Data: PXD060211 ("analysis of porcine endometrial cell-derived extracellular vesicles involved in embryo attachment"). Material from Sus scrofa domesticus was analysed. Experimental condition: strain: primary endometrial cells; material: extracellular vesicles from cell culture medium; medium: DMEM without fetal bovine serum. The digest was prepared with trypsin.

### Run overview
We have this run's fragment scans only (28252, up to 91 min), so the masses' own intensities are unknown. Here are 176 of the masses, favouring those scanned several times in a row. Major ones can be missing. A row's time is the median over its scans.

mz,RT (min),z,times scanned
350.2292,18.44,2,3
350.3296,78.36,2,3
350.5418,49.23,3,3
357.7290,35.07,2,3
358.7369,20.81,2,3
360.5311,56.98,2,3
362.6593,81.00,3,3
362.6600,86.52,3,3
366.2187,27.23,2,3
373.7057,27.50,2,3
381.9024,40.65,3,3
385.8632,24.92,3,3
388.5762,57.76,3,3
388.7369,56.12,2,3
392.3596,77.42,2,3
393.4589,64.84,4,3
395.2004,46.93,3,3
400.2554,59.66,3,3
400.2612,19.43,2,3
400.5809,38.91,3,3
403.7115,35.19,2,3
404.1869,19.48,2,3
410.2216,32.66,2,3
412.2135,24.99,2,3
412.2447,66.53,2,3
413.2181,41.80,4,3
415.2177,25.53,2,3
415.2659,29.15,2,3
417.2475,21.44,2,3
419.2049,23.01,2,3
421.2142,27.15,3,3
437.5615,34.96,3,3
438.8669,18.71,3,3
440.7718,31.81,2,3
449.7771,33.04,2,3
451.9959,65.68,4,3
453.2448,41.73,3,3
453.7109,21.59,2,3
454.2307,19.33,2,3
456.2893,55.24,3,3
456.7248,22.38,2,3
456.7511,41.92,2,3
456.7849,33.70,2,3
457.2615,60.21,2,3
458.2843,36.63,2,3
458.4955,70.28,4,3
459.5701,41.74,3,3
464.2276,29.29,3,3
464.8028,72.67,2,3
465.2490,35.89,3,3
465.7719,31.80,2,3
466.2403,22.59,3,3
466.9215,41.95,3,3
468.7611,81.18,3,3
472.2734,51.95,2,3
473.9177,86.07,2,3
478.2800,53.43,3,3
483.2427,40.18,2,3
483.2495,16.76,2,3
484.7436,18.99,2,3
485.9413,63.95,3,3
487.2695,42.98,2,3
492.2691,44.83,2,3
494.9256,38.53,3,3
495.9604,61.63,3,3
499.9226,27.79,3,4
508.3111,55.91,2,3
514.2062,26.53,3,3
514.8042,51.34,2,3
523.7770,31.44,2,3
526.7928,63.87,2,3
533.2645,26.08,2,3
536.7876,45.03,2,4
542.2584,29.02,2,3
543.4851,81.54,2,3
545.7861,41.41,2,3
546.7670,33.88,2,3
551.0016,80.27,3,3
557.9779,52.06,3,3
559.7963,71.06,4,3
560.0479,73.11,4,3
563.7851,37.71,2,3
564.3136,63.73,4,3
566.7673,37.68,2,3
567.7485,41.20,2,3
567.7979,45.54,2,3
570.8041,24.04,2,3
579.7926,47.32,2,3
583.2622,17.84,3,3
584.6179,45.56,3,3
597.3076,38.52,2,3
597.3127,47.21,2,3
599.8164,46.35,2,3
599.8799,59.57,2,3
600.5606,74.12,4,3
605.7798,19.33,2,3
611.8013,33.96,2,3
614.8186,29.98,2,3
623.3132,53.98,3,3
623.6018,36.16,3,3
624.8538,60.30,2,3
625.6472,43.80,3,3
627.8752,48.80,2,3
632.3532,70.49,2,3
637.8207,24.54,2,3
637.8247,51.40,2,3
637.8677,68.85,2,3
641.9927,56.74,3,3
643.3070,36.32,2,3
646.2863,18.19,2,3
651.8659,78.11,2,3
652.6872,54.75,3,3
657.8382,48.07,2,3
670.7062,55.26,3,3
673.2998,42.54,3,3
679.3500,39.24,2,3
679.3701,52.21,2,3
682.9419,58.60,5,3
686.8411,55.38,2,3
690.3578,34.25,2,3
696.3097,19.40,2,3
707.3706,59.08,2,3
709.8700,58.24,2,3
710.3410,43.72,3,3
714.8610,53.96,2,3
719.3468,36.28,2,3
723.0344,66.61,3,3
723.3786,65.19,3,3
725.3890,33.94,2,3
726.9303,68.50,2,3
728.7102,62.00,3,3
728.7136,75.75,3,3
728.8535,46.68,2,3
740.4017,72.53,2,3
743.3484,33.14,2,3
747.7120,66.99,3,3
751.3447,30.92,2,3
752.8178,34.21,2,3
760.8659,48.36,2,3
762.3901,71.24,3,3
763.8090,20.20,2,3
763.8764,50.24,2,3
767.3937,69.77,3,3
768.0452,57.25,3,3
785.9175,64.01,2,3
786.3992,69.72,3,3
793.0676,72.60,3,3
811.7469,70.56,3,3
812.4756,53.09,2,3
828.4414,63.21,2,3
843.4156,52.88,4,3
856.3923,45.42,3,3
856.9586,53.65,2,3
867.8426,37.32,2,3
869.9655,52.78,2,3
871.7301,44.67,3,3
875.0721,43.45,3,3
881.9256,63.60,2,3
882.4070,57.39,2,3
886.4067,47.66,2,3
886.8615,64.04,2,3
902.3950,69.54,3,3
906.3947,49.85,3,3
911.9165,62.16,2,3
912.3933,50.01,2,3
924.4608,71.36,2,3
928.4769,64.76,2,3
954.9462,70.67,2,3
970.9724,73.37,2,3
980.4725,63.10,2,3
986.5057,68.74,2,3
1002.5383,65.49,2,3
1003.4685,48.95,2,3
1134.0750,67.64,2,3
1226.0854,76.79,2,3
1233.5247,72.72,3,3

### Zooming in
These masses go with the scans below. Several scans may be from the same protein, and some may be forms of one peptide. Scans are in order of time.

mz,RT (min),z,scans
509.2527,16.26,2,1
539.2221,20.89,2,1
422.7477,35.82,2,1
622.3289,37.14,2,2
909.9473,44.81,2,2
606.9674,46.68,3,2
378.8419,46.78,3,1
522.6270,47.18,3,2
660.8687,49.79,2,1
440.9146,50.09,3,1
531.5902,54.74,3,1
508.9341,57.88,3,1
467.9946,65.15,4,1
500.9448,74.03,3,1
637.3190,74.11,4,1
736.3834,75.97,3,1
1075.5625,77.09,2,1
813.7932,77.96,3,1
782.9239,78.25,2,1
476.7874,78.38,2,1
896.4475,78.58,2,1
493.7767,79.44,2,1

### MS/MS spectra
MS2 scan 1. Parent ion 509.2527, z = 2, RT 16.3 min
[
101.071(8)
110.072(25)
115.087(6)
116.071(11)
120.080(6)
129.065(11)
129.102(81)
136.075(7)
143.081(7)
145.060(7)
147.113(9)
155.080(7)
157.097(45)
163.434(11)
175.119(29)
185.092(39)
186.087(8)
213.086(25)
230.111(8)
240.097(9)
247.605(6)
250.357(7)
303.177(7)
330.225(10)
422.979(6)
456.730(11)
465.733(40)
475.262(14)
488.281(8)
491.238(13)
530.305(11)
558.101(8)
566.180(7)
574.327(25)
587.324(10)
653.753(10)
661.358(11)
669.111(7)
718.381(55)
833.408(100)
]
Ranking: {"SPDGSVATQR": 0.99}
Fragment ions:
101.071 → imm. Q
145.060 → internal GS
157.097 → a2
175.119 → y1
185.092 → b2
213.086 → internal PD
230.111 → internal TQ
303.177 → y2
456.730 → y9-H2O++
465.733 → y9++
475.262 → y4
574.327 → y5
661.358 → y6
718.381 → y7
833.408 → y8

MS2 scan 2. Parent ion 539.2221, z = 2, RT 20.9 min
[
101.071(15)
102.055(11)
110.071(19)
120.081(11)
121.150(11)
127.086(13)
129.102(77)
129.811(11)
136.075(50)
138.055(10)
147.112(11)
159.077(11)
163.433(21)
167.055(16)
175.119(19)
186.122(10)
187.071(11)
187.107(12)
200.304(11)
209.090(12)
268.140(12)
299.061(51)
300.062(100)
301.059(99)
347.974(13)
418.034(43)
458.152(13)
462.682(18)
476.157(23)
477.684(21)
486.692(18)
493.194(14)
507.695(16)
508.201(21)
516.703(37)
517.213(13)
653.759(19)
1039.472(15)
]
Ranking: no reliable match

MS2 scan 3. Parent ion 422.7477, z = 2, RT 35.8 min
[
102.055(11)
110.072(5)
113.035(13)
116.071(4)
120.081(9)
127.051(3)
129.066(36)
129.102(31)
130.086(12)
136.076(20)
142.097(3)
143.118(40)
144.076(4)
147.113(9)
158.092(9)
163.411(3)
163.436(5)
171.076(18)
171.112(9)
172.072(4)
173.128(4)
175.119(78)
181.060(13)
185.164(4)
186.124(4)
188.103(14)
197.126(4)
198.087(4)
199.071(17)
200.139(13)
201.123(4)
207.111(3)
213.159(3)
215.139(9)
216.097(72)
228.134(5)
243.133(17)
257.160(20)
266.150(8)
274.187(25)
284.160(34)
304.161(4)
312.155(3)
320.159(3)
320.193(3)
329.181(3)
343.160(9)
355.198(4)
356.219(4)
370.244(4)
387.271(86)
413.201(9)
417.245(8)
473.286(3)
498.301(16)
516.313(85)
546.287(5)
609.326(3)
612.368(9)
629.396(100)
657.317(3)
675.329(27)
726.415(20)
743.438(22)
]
Ranking: {"TNLEIVR": 0.99}
Fragment ions:
102.055 → imm. E
158.092 → y1-NH3
175.119 → y1
185.164 → internal IV-CO
188.103 → a2
198.087 → b2-H2O
199.071 → b2-NH3
200.139 → internal NL-CO
213.159 → internal IV
215.139 → internal LE-CO
216.097 → b2
228.134 → internal NL
243.133 → internal LE
257.160 → y2-NH3
274.187 → y2
312.155 → b3-NH3
329.181 → b3
356.219 → internal LEI
370.244 → y3-NH3
387.271 → y3
498.301 → y4-H2O
516.313 → y4
612.368 → y5-NH3
629.396 → y5
726.415 → y6-NH3
743.438 → y6

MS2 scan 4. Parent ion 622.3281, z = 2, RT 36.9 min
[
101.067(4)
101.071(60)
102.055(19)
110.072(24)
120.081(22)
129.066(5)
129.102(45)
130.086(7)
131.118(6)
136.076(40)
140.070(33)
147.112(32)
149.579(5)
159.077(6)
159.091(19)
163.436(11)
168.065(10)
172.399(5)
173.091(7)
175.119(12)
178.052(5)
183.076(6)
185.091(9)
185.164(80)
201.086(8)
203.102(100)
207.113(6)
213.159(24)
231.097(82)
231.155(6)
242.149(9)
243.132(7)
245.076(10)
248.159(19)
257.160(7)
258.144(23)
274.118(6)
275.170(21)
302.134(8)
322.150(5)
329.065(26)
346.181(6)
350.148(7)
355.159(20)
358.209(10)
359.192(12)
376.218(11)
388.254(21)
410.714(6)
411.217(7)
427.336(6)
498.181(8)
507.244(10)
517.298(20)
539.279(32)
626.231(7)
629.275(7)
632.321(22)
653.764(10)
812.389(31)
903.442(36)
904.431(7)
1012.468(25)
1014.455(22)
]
Ranking: {"VLQGDVDEIQK": 0.99}
Fragment ions:
101.071 → imm. Q
102.055 → imm. E
129.102 → y1-H2O
130.086 → y1-NH3
147.112 → y1
185.164 → a2
213.159 → b2
257.160 → y2-H2O
258.144 → y2-NH3
275.170 → y2
388.254 → y3
507.244 → y9-H2O++
517.298 → y4
632.321 → y5
903.442 → y8
1014.455 → y9-NH3
Probable second peptide in the scan: TEAESWYQTK, 2+, precursor 621.78. Ions: b2 231.097, y2 248.159, b3 302.134, y3 376.218, y4 539.279, y6 812.389, y8 1012.468

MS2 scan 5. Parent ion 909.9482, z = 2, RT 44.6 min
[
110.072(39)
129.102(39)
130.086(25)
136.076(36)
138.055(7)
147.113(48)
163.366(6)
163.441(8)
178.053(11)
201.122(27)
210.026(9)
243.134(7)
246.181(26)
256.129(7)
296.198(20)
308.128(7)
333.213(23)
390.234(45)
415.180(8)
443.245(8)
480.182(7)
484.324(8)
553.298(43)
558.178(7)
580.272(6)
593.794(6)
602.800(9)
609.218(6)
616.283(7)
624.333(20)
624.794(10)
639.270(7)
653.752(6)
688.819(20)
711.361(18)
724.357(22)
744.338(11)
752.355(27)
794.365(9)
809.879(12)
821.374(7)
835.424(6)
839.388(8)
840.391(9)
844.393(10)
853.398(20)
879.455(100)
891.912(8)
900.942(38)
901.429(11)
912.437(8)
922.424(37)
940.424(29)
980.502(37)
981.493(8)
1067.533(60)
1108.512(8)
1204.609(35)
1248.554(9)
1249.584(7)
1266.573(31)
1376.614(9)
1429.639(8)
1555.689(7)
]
Ranking: {"LSLEGDHSTPASAYGSVK": 0.99}
Fragment ions:
110.072 → imm. H
129.102 → y1-H2O
130.086 → y1-NH3
136.076 → imm. Y
147.113 → y1
201.122 → b2
243.134 → internal LE
246.181 → y2
256.129 → internal PAS
296.198 → b3-H2O
333.213 → y3
390.234 → y4
415.180 → internal LEGD
443.245 → b4
553.298 → y5
593.794 → y12-H2O++
602.800 → y12++
624.333 → y6
624.794 → b13-H2O++
688.819 → y14++
711.361 → y7
724.357 → a7
744.338 → y15-H2O++
752.355 → b7
809.879 → y16++
821.374 → b8-H2O
839.388 → b8
840.391 → b8 13C
844.393 → y17-H2O++
853.398 → y17++
879.455 → y9
900.942 → prec-H2O++
901.429 → prec-NH3++
912.437 → a9
922.424 → b9-H2O
940.424 → b9
980.502 → y10
1067.533 → y11
1108.512 → b11
1204.609 → y12
1266.573 → b13
1429.639 → b14
1555.689 → b16-H2O

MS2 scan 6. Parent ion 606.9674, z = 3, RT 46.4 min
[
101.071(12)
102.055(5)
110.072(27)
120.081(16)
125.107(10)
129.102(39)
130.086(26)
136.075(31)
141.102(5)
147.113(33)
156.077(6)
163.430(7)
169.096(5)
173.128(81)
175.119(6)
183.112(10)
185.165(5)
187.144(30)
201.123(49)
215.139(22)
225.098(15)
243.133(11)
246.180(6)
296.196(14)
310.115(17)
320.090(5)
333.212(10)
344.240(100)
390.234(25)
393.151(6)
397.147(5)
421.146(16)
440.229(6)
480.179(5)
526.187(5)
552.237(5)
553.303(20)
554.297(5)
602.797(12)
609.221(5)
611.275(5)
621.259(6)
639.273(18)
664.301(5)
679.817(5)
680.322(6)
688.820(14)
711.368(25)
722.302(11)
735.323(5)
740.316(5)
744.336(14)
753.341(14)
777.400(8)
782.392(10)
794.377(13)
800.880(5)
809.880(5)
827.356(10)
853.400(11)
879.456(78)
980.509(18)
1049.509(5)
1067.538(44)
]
The same neutral mass as scan 5, in a different charge state, but 2 min later. Shared peaks include scan 5's y7, y9, y10, y11, y12++, y14++, y16++ and y17++.
Ranking: {"LSLEGDHSTPASAYGSVK": 0.99}
Fragment ions:
102.055 → imm. E
110.072 → imm. H
129.102 → y1-H2O
130.086 → y1-NH3
136.075 → imm. Y
141.102 → internal PA-CO
147.113 → y1
169.096 → internal PA
173.128 → a2
183.112 → b2-H2O
201.123 → b2
215.139 → internal LE-CO
225.098 → internal HS
243.133 → internal LE
246.180 → y2
296.196 → b3-H2O
310.115 → internal GDH
333.212 → y3
390.234 → y4
397.147 → internal GDHS
440.229 → y9++
553.303 → y5
602.797 → y12++
679.817 → y14-H2O++
680.322 → y14-NH3++
688.820 → y14++
711.368 → y7
744.336 → y15-H2O++
753.341 → y15++
782.392 → y8
800.880 → y16-H2O++
809.880 → y16++
853.400 → y17++
879.456 → y9
980.509 → y10
1049.509 → y11-H2O
1067.538 → y11

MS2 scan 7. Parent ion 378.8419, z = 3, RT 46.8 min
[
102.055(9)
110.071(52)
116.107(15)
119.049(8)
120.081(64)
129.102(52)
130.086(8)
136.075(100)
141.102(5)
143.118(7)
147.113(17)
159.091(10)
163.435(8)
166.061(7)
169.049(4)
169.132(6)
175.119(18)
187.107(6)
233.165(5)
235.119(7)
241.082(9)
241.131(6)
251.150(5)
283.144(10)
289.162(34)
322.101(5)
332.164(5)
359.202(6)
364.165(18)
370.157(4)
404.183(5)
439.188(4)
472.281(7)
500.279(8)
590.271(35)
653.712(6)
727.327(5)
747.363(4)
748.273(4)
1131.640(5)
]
Ranking: {"YFPHWDNR": 0.98}
Fragment ions:
110.071 → imm. H
120.081 → imm. F
136.075 → imm. Y
159.091 → imm. W
175.119 → y1
235.119 → internal PH
283.144 → a2
289.162 → y2
364.165 → y5++
404.183 → y3
590.271 → y4
727.327 → y5

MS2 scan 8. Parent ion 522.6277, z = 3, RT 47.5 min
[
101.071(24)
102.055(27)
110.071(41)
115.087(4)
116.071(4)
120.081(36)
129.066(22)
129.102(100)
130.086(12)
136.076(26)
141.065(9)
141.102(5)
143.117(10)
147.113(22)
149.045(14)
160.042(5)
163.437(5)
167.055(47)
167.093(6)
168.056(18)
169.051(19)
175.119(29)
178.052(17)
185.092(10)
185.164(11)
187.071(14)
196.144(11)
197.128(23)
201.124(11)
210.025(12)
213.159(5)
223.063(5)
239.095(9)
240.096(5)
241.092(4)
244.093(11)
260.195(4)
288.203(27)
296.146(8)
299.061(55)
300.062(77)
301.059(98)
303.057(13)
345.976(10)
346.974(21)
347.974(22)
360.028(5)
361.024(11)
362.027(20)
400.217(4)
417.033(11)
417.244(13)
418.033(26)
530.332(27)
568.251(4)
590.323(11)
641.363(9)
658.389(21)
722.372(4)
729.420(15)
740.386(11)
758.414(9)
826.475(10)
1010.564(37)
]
Ranking: {"AGEGLKPSPAQLELR": 0.99}
Fragment ions:
101.071 → a2
102.055 → imm. E
129.066 → b2
175.119 → y1
240.096 → b3-H2O
244.093 → internal GEG
288.203 → y2
400.217 → y3-NH3
417.244 → y3
530.332 → y4
641.363 → y5-NH3
658.389 → y5
729.420 → y6
740.386 → b8
826.475 → y7
1010.564 → y9

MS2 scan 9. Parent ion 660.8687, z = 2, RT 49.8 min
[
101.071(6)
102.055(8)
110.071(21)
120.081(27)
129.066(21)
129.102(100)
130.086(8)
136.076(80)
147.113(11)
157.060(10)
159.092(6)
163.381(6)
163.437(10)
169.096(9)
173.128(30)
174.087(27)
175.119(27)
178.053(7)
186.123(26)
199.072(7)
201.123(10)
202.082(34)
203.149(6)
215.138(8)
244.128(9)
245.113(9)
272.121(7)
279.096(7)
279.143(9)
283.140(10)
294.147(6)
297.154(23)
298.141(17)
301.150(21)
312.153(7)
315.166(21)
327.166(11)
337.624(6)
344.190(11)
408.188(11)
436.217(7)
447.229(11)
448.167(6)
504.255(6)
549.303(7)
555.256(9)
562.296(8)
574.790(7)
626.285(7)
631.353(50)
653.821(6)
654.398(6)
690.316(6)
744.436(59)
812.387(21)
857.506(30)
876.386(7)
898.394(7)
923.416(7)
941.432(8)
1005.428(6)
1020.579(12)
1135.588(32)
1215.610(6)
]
Ranking: {"GKDYLIALGSQR": 0.99}
Fragment ions:
101.071 → imm. Q
136.076 → imm. Y
169.096 → b2-NH3
175.119 → y1
186.123 → b2
283.140 → b3-H2O
301.150 → b3
447.229 → y4
631.353 → y6
744.436 → y7
1020.579 → y9

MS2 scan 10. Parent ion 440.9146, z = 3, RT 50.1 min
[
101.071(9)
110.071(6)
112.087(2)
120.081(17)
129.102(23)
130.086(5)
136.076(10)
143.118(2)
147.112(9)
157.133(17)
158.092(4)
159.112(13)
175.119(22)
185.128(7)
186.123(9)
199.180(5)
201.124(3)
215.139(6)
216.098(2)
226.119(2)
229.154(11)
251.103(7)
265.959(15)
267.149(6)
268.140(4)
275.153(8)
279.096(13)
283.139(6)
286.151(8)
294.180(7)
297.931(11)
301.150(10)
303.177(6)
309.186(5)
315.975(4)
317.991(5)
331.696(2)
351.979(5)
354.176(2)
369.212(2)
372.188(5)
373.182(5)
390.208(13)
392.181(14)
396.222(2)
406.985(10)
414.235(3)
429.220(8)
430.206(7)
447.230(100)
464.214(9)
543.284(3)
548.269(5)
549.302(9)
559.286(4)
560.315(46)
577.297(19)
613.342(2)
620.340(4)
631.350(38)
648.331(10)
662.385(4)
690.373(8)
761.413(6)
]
The same neutral mass as scan 9, at another charge and at about the same time. Recurring here: that scan's b2, b3, y1, y4 and y6.
Ranking: {"GKDYLIALGSQR": 0.99}
Fragment ions:
101.071 → imm. Q
112.087 → imm. R-NH3
136.076 → imm. Y
157.133 → internal IA-CO
158.092 → y1-NH3
175.119 → y1
185.128 → internal IA
186.123 → b2
216.098 → internal SQ
251.103 → internal DY-CO
279.096 → internal DY
283.139 → b3-H2O
286.151 → y2-NH3
301.150 → b3
303.177 → y2
373.182 → y3-NH3
390.208 → y3
392.181 → internal DYL
429.220 → y4-H2O
430.206 → y4-NH3
447.230 → y4
464.214 → b4
543.284 → y5-NH3
549.302 → a5
559.286 → b5-H2O
560.315 → y5
577.297 → b5
613.342 → y6-H2O
631.350 → y6
761.413 → b7

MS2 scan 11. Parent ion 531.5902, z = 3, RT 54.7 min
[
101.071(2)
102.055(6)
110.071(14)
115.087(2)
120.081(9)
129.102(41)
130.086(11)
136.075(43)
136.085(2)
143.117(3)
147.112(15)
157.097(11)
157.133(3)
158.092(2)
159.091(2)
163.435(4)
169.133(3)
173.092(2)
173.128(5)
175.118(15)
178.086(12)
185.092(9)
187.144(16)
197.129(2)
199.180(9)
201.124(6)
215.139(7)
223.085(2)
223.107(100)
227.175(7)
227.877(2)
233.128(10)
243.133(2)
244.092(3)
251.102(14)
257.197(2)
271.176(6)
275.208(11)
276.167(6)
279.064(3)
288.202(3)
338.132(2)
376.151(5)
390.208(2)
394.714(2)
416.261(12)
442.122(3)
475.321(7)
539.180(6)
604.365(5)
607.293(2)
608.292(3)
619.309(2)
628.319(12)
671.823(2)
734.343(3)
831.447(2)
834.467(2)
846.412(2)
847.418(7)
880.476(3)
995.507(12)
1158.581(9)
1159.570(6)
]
Ranking: {"SYSPYDM(diox)LESIKK": 0.90}
Fragment ions:
102.055 → imm. E
129.102 → y1-H2O
130.086 → y1-NH3
136.075 → imm. Y
147.112 → y1
157.097 → internal SP-CO
173.128 → internal SI-CO
185.092 → internal SP
201.124 → internal SI
215.139 → internal LE-CO
223.107 → a2
243.133 → internal LE
251.102 → b2
257.197 → y2-H2O
275.208 → y2
279.064 → internal DM(diox)
338.132 → b3
376.151 → internal PYD
475.321 → y4
539.180 → internal PYDM(diox)
604.365 → y5
619.309 → y10-H2O++
628.319 → y10++
671.823 → y11++
880.476 → y7
995.507 → y8
1158.581 → y9

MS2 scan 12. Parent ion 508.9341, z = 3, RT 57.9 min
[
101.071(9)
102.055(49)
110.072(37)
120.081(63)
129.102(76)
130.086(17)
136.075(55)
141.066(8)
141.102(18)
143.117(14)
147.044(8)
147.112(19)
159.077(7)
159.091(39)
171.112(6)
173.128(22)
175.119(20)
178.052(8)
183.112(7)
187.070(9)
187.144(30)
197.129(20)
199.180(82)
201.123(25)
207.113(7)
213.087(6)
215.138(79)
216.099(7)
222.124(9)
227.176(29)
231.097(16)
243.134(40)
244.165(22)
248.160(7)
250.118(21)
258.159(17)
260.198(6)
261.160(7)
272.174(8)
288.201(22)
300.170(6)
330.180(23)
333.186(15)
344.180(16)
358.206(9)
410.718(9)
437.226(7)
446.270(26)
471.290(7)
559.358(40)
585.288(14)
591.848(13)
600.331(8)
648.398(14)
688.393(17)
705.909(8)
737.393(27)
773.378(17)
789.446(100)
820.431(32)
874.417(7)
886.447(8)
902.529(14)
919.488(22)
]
Ranking: {"IEIWVM(ox)HEIGGPK": 0.99}
Fragment ions:
102.055 → imm. E
110.072 → imm. H
129.102 → y1-H2O
130.086 → y1-NH3
147.112 → y1
159.091 → imm. W
215.138 → a2
243.134 → b2
244.165 → y2
358.206 → y4
471.290 → y5
585.288 → y10++
600.331 → y6
737.393 → y7
820.431 → y8-CH4SO

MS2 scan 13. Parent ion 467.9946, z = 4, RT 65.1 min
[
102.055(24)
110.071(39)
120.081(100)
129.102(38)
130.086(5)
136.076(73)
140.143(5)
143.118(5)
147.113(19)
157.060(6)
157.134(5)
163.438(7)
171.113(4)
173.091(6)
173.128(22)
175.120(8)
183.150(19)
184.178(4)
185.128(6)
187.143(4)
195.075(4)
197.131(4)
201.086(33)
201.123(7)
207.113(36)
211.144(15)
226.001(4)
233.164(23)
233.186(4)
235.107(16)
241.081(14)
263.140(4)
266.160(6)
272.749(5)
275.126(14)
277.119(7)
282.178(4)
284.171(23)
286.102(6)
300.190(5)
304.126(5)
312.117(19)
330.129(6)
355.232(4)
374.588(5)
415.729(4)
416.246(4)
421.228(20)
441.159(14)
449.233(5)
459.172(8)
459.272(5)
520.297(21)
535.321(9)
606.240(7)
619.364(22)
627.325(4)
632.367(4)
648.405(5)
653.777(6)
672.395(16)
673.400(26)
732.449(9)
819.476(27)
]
Ranking: {"EEAEFPIAYSIVVHHK": 0.99}
Fragment ions:
102.055 → a1
110.071 → imm. H
120.081 → imm. F
129.102 → y1-H2O
130.086 → y1-NH3
136.076 → imm. Y
147.113 → y1
157.134 → internal IA-CO
173.091 → internal EA-CO
173.128 → internal SI-CO
183.150 → internal PI-CO
185.128 → internal IA
201.086 → internal EA
201.123 → internal SI
207.113 → internal AY-CO
211.144 → internal PI
235.107 → internal AY
241.081 → b2-H2O
266.160 → y2-H2O
275.126 → internal HH
277.119 → internal EF
282.178 → internal PIA
284.171 → y2
300.190 → internal SIV
312.117 → b3-H2O
330.129 → b3
421.228 → y3
441.159 → b4-H2O
459.172 → b4
520.297 → y4
606.240 → b5
619.364 → y5
632.367 → y11++
732.449 → y6
819.476 → y7

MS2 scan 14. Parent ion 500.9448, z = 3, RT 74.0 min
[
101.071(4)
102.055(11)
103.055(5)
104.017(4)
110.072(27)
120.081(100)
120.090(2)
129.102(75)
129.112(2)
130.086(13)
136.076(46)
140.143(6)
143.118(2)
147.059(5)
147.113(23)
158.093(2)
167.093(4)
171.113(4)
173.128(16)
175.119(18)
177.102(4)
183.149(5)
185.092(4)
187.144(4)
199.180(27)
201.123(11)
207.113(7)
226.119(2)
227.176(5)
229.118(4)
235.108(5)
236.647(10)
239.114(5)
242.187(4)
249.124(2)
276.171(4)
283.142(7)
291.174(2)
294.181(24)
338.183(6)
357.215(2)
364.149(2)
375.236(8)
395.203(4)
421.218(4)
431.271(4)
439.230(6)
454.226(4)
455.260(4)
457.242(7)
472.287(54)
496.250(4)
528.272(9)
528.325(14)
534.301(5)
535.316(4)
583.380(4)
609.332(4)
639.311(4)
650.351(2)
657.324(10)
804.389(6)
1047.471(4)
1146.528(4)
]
Ranking: {"LIKVENFEAYFK": 0.90}
Fragment ions:
102.055 → imm. E
120.081 → imm. F
129.102 → y1-H2O
130.086 → y1-NH3
136.076 → imm. Y
147.113 → y1
199.180 → a2
201.123 → internal VE-CO
207.113 → internal AY-CO
227.176 → b2
229.118 → internal VE
235.108 → internal AY
242.187 → internal IK
276.171 → y2-H2O
294.181 → y2
357.215 → internal KVE
364.149 → internal EAY
439.230 → y3-H2O
457.242 → y3
528.272 → y4
583.380 → b5
639.311 → y5-H2O
657.324 → y5
804.389 → y6
1047.471 → y8
1146.528 → y9

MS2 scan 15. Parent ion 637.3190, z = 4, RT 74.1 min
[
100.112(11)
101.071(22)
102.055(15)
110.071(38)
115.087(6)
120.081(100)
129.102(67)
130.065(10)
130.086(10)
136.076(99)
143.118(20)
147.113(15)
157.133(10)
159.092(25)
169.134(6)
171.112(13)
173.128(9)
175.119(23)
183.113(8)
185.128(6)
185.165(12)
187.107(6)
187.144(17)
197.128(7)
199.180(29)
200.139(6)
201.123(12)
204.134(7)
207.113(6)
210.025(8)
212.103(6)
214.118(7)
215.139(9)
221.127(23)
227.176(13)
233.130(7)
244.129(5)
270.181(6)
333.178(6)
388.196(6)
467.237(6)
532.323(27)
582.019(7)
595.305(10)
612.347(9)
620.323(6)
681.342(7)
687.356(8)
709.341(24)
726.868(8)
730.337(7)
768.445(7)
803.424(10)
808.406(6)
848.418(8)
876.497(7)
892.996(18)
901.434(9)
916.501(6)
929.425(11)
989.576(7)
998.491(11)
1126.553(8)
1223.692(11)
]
Ranking: {"RYFQNYGYGGVIQDDHVPFLR at M+2": 0.99}
Fragment ions:
101.071 → imm. Q
110.071 → imm. H
120.081 → imm. F
136.076 → imm. Y
175.119 → y1
214.118 → internal GGV
270.181 → internal GVI
467.237 → b3
532.323 → y4
595.305 → b4
620.323 → y10++
681.342 → a5
709.341 → b5
726.868 → y13++
768.445 → y6
808.406 → y14++
929.425 → b7
998.491 → y8
1126.553 → y9

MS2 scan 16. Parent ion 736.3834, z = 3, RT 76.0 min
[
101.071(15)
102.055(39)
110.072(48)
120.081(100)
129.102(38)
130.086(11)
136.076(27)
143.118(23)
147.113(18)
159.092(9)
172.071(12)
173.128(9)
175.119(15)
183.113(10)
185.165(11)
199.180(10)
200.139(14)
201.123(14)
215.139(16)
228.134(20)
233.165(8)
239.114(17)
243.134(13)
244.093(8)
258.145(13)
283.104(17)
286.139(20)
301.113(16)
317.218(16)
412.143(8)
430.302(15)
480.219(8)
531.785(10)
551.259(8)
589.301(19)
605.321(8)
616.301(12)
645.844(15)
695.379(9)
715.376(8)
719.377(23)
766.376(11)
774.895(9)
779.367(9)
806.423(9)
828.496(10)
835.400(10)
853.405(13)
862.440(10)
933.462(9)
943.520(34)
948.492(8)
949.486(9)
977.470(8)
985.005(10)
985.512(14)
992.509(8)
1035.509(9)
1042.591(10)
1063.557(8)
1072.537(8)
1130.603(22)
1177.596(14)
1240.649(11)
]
Ranking: {"THPPLETPLFSGSAYFVVSR at M+2": 0.65}
Fragment ions:
102.055 → imm. E
110.072 → imm. H
120.081 → imm. F
136.076 → imm. Y
175.119 → y1
239.114 → b2
589.301 → internal PLFSGS
715.376 → y13++
985.512 → y9
1072.537 → y10

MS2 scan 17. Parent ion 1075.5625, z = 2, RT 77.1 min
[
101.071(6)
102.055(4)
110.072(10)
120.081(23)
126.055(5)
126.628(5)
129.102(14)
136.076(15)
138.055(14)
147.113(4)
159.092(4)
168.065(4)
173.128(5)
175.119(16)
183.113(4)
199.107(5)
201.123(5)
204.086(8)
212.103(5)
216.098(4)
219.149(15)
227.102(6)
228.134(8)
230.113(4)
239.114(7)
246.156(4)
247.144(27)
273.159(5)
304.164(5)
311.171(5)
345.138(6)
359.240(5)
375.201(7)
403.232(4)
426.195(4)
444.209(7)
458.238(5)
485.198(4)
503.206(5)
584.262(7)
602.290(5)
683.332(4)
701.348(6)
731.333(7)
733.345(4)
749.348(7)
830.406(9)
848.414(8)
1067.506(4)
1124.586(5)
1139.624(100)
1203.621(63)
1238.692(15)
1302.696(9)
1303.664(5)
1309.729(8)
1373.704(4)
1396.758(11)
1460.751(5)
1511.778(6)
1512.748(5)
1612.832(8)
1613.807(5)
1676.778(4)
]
Ranking: {"VFVGATDSAVPC[+71.0371]AM[+15.9949]ILELAR": 0.90}
Fragment ions:
102.055 → imm. E
120.081 → imm. F
175.119 → y1
212.103 → internal GAT-H2O
219.149 → a2
228.134 → internal VGA
230.113 → internal GAT
246.156 → y2
247.144 → b2
304.164 → internal FVG
345.138 → internal GATD
359.240 → y3
375.201 → internal FVGA
403.232 → b4
830.406 → b9-H2O
848.414 → b9
1139.624 → y10-CH4SO
1203.621 → y10
1238.692 → y11-CH4SO
1302.696 → y11
1309.729 → y12-CH4SO
1396.758 → y13-CH4SO
1460.751 → y13
1511.778 → y14-CH4SO
1612.832 → y15-CH4SO

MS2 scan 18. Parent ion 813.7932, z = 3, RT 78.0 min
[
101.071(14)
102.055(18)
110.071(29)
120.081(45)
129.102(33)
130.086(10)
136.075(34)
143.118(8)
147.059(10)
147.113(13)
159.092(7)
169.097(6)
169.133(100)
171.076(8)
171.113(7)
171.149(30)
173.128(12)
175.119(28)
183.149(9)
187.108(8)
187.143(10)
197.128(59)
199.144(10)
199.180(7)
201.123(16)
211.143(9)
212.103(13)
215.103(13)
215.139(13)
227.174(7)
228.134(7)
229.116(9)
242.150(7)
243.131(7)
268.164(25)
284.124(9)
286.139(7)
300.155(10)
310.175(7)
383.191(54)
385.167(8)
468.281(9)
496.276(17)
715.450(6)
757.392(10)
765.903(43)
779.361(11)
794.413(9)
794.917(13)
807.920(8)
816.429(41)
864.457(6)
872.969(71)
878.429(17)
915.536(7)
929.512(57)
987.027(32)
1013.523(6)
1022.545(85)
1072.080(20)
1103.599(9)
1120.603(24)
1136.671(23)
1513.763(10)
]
Ranking: {"VVPVADIITPNQFEAELLTGRR at M+1": 0.90}
Fragment ions:
101.071 → imm. Q
102.055 → imm. E
120.081 → imm. F
143.118 → internal VA-CO
169.133 → internal VP-CO
171.113 → internal VA
171.149 → a2
175.119 → y1
187.143 → internal IT-CO
197.128 → internal VP
199.144 → b2
199.180 → internal II-CO
201.123 → internal DI-CO
212.103 → internal PN
215.139 → internal IT
227.174 → internal II
229.116 → internal DI
243.131 → internal EL
268.164 → internal PVA
286.139 → internal VAD
300.155 → internal ADI
383.191 → internal PVAD
496.276 → internal PVADI
715.450 → y6
757.392 → y13-NH3++
765.903 → y13++
807.920 → y14-NH3++
816.429 → y14++
864.457 → y15-NH3++
872.969 → y15++
915.536 → y8
929.512 → y16++
987.027 → y17++
1022.545 → y18++
1072.080 → y19++
1120.603 → y20++
1513.763 → y13-NH3

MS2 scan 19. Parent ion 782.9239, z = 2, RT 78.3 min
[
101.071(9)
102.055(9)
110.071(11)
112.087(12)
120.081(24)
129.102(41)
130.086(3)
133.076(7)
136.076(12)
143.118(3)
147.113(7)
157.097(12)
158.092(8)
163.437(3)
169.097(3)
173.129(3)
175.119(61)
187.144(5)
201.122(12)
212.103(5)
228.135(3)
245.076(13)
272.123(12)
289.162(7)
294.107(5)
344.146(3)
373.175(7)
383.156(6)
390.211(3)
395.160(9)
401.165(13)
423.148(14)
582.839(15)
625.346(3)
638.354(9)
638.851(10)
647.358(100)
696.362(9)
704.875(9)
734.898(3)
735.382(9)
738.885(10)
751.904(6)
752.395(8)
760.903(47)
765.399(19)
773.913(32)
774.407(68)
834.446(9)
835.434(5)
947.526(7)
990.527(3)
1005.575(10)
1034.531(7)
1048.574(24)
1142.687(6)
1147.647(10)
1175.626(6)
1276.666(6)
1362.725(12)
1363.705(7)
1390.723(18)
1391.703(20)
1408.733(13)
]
Ranking: unassigned

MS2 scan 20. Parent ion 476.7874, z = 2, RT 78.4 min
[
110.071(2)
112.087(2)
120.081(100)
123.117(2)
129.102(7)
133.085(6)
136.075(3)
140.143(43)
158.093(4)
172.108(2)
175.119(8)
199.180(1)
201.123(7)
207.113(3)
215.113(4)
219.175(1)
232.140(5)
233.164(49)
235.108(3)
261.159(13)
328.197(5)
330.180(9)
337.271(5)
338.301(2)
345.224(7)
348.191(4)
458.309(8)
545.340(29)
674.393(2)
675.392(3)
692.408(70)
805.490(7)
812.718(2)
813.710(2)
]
Ranking: {"FLFSLLGR": 0.90}
Fragment ions:
112.087 → imm. R-NH3
120.081 → imm. F
158.093 → y1-NH3
175.119 → y1
201.123 → internal SL
207.113 → internal FS-CO
215.113 → y2-NH3
232.140 → y2
233.164 → a2
235.108 → internal FS
261.159 → b2
328.197 → y3-NH3
330.180 → internal LFS-H2O
345.224 → y3
348.191 → internal LFS
458.309 → y4
545.340 → y5
674.393 → y6-H2O
692.408 → y6
805.490 → y7

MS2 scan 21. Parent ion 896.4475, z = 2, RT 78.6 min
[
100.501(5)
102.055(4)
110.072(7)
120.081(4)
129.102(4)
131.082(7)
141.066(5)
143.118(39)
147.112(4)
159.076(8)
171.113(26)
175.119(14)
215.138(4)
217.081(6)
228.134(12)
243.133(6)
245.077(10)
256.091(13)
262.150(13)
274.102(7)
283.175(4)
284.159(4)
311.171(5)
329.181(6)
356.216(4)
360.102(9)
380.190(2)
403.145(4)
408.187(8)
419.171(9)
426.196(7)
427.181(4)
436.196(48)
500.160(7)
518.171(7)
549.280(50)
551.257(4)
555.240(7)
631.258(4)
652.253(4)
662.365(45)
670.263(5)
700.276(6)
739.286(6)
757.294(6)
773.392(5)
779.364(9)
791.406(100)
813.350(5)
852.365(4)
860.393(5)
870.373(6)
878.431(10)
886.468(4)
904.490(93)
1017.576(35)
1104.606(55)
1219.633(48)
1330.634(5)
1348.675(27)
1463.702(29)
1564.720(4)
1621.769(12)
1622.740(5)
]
Ranking: {"GLGTDEDSLIEIIC[+71.0371]SR": 0.90}
Fragment ions:
102.055 → imm. E
131.082 → internal GT-CO
141.066 → internal GT-H2O
143.118 → a2
159.076 → internal GT
171.113 → b2
175.119 → y1
215.138 → internal IE-CO
217.081 → internal TD
228.134 → b3
243.133 → internal IE
245.077 → internal DE
256.091 → internal GTD-H2O
262.150 → y2
274.102 → internal GTD
311.171 → b4-H2O
329.181 → b4
356.216 → internal LIE
360.102 → internal DED
403.145 → internal GTDE
419.171 → y3-NH3
426.196 → b5-H2O
436.196 → y3
549.280 → y4
555.240 → b6-H2O
662.365 → y5
670.263 → b7-H2O
757.294 → b8-H2O
773.392 → y6-H2O
791.406 → y6
904.490 → y7
1017.576 → y8
1104.606 → y9
1219.633 → y10
1348.675 → y11
1463.702 → y12
1621.769 → y14

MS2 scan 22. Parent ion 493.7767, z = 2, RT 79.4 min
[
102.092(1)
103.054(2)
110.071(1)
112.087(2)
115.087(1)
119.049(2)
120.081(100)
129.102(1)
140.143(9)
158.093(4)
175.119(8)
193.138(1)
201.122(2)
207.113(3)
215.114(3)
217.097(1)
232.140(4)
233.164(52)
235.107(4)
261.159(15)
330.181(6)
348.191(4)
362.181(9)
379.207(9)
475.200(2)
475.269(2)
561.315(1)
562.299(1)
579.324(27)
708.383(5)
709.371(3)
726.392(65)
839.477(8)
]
Ranking: {"FLFSLFGR": 0.99}
Fragment ions:
112.087 → imm. R-NH3
120.081 → imm. F
158.093 → y1-NH3
175.119 → y1
201.122 → internal SL
207.113 → internal FS-CO
215.114 → y2-NH3
217.097 → internal FS-H2O
232.140 → y2
233.164 → a2
235.107 → internal FS
261.159 → b2
330.181 → internal LFS-H2O
348.191 → internal LFS
362.181 → y3-NH3
379.207 → y3
475.269 → y4-NH3
561.315 → y5-H2O
562.299 → y5-NH3
579.324 → y5
708.383 → y6-H2O
709.371 → y6-NH3
726.392 → y6
839.477 → y7

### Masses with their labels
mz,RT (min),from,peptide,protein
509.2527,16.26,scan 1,SPDGSVATQR,PDXK
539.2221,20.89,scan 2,unassigned,-
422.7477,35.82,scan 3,TNLEIVR,GCNT1
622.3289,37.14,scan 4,VLQGDVDEIQK,GCNT1
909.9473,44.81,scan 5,LSLEGDHSTPASAYGSVK,ANXA2
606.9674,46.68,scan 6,LSLEGDHSTPASAYGSVK,ANXA2
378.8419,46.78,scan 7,YFPHWDNR,Glutaminyl-peptide cyclotransferase (A0A8D0MZQ0)
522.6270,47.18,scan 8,AGEGLKPSPAQLELR,PDXK
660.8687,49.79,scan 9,GKDYLIALGSQR,PDXK
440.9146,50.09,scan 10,GKDYLIALGSQR,PDXK
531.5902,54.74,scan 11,SYSPYDM(diox)LESIKK,ANXA2
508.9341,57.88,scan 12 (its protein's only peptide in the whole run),IEIWVM(ox)HEIGGPK,ADP-ribosyl cyclase/cyclic ADP-ribose hydrolase (A0A8D1Z5K7) (rests on one peptide)
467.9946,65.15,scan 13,EEAEFPIAYSIVVHHK,GCNT1
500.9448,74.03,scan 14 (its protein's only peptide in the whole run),LIKVENFEAYFK,Receptor-type tyrosine-protein phosphatase eta (A0A8D1ZBB5) (rests on one peptide)
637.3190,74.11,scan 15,RYFQNYGYGGVIQDDHVPFLR at M+2,Glutaminyl-peptide cyclotransferase (A0A8D0MZQ0)
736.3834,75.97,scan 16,THPPLETPLFSGSAYFVVSR at M+2 (uncertain),"GCNT1, if the peptide is right"
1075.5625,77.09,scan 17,VFVGATDSAVPC[+71.0371]AM[+15.9949]ILELAR,Glutaminyl-peptide cyclotransferase (A0A8D0MZQ0)
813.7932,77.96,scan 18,VVPVADIITPNQFEAELLTGRR at M+1,PDXK
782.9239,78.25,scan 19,unassigned,-
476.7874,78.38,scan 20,FLFSLLGR,a variant or close relative of AIMP2
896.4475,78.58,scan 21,GLGTDEDSLIEIIC[+71.0371]SR,ANXA2
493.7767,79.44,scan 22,FLFSLFGR,AIMP2

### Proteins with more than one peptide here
- Scans 1, 8, 9, 10 and 18: 4 peptides of Pyridoxal kinase (PDXK, O46560). These scans cover residues 150-171, 205-216, 219-228 and 288-302 of its 322 residues.
- Scans 3, 4 and 13: 3 peptides of Glucosaminyl (N-acetyl) transferase 1, core 2 (GCNT1, A0A0B8RZK2). These scans cover residues 62-72, 117-132 and 225-231 of its 428 residues. Scan 16 may belong here too.
- Scans 5, 6, 11 and 21: 3 peptides of Annexin A2 (ANXA2, P19620). These scans cover residues 11-28, 120-135 and 234-246 of its 339 residues.
- Scans 7, 15 and 17: 3 peptides of Glutaminyl-peptide cyclotransferase (A0A8D0MZQ0). These scans cover residues 145-172 and 292-312 of its 361 residues.
- Scans 20 and 22: 2 peptides of Aminoacyl tRNA synthase complex-interacting multifunctional protein 2 (AIMP2, A0A8D1QVJ3) or of its close relatives.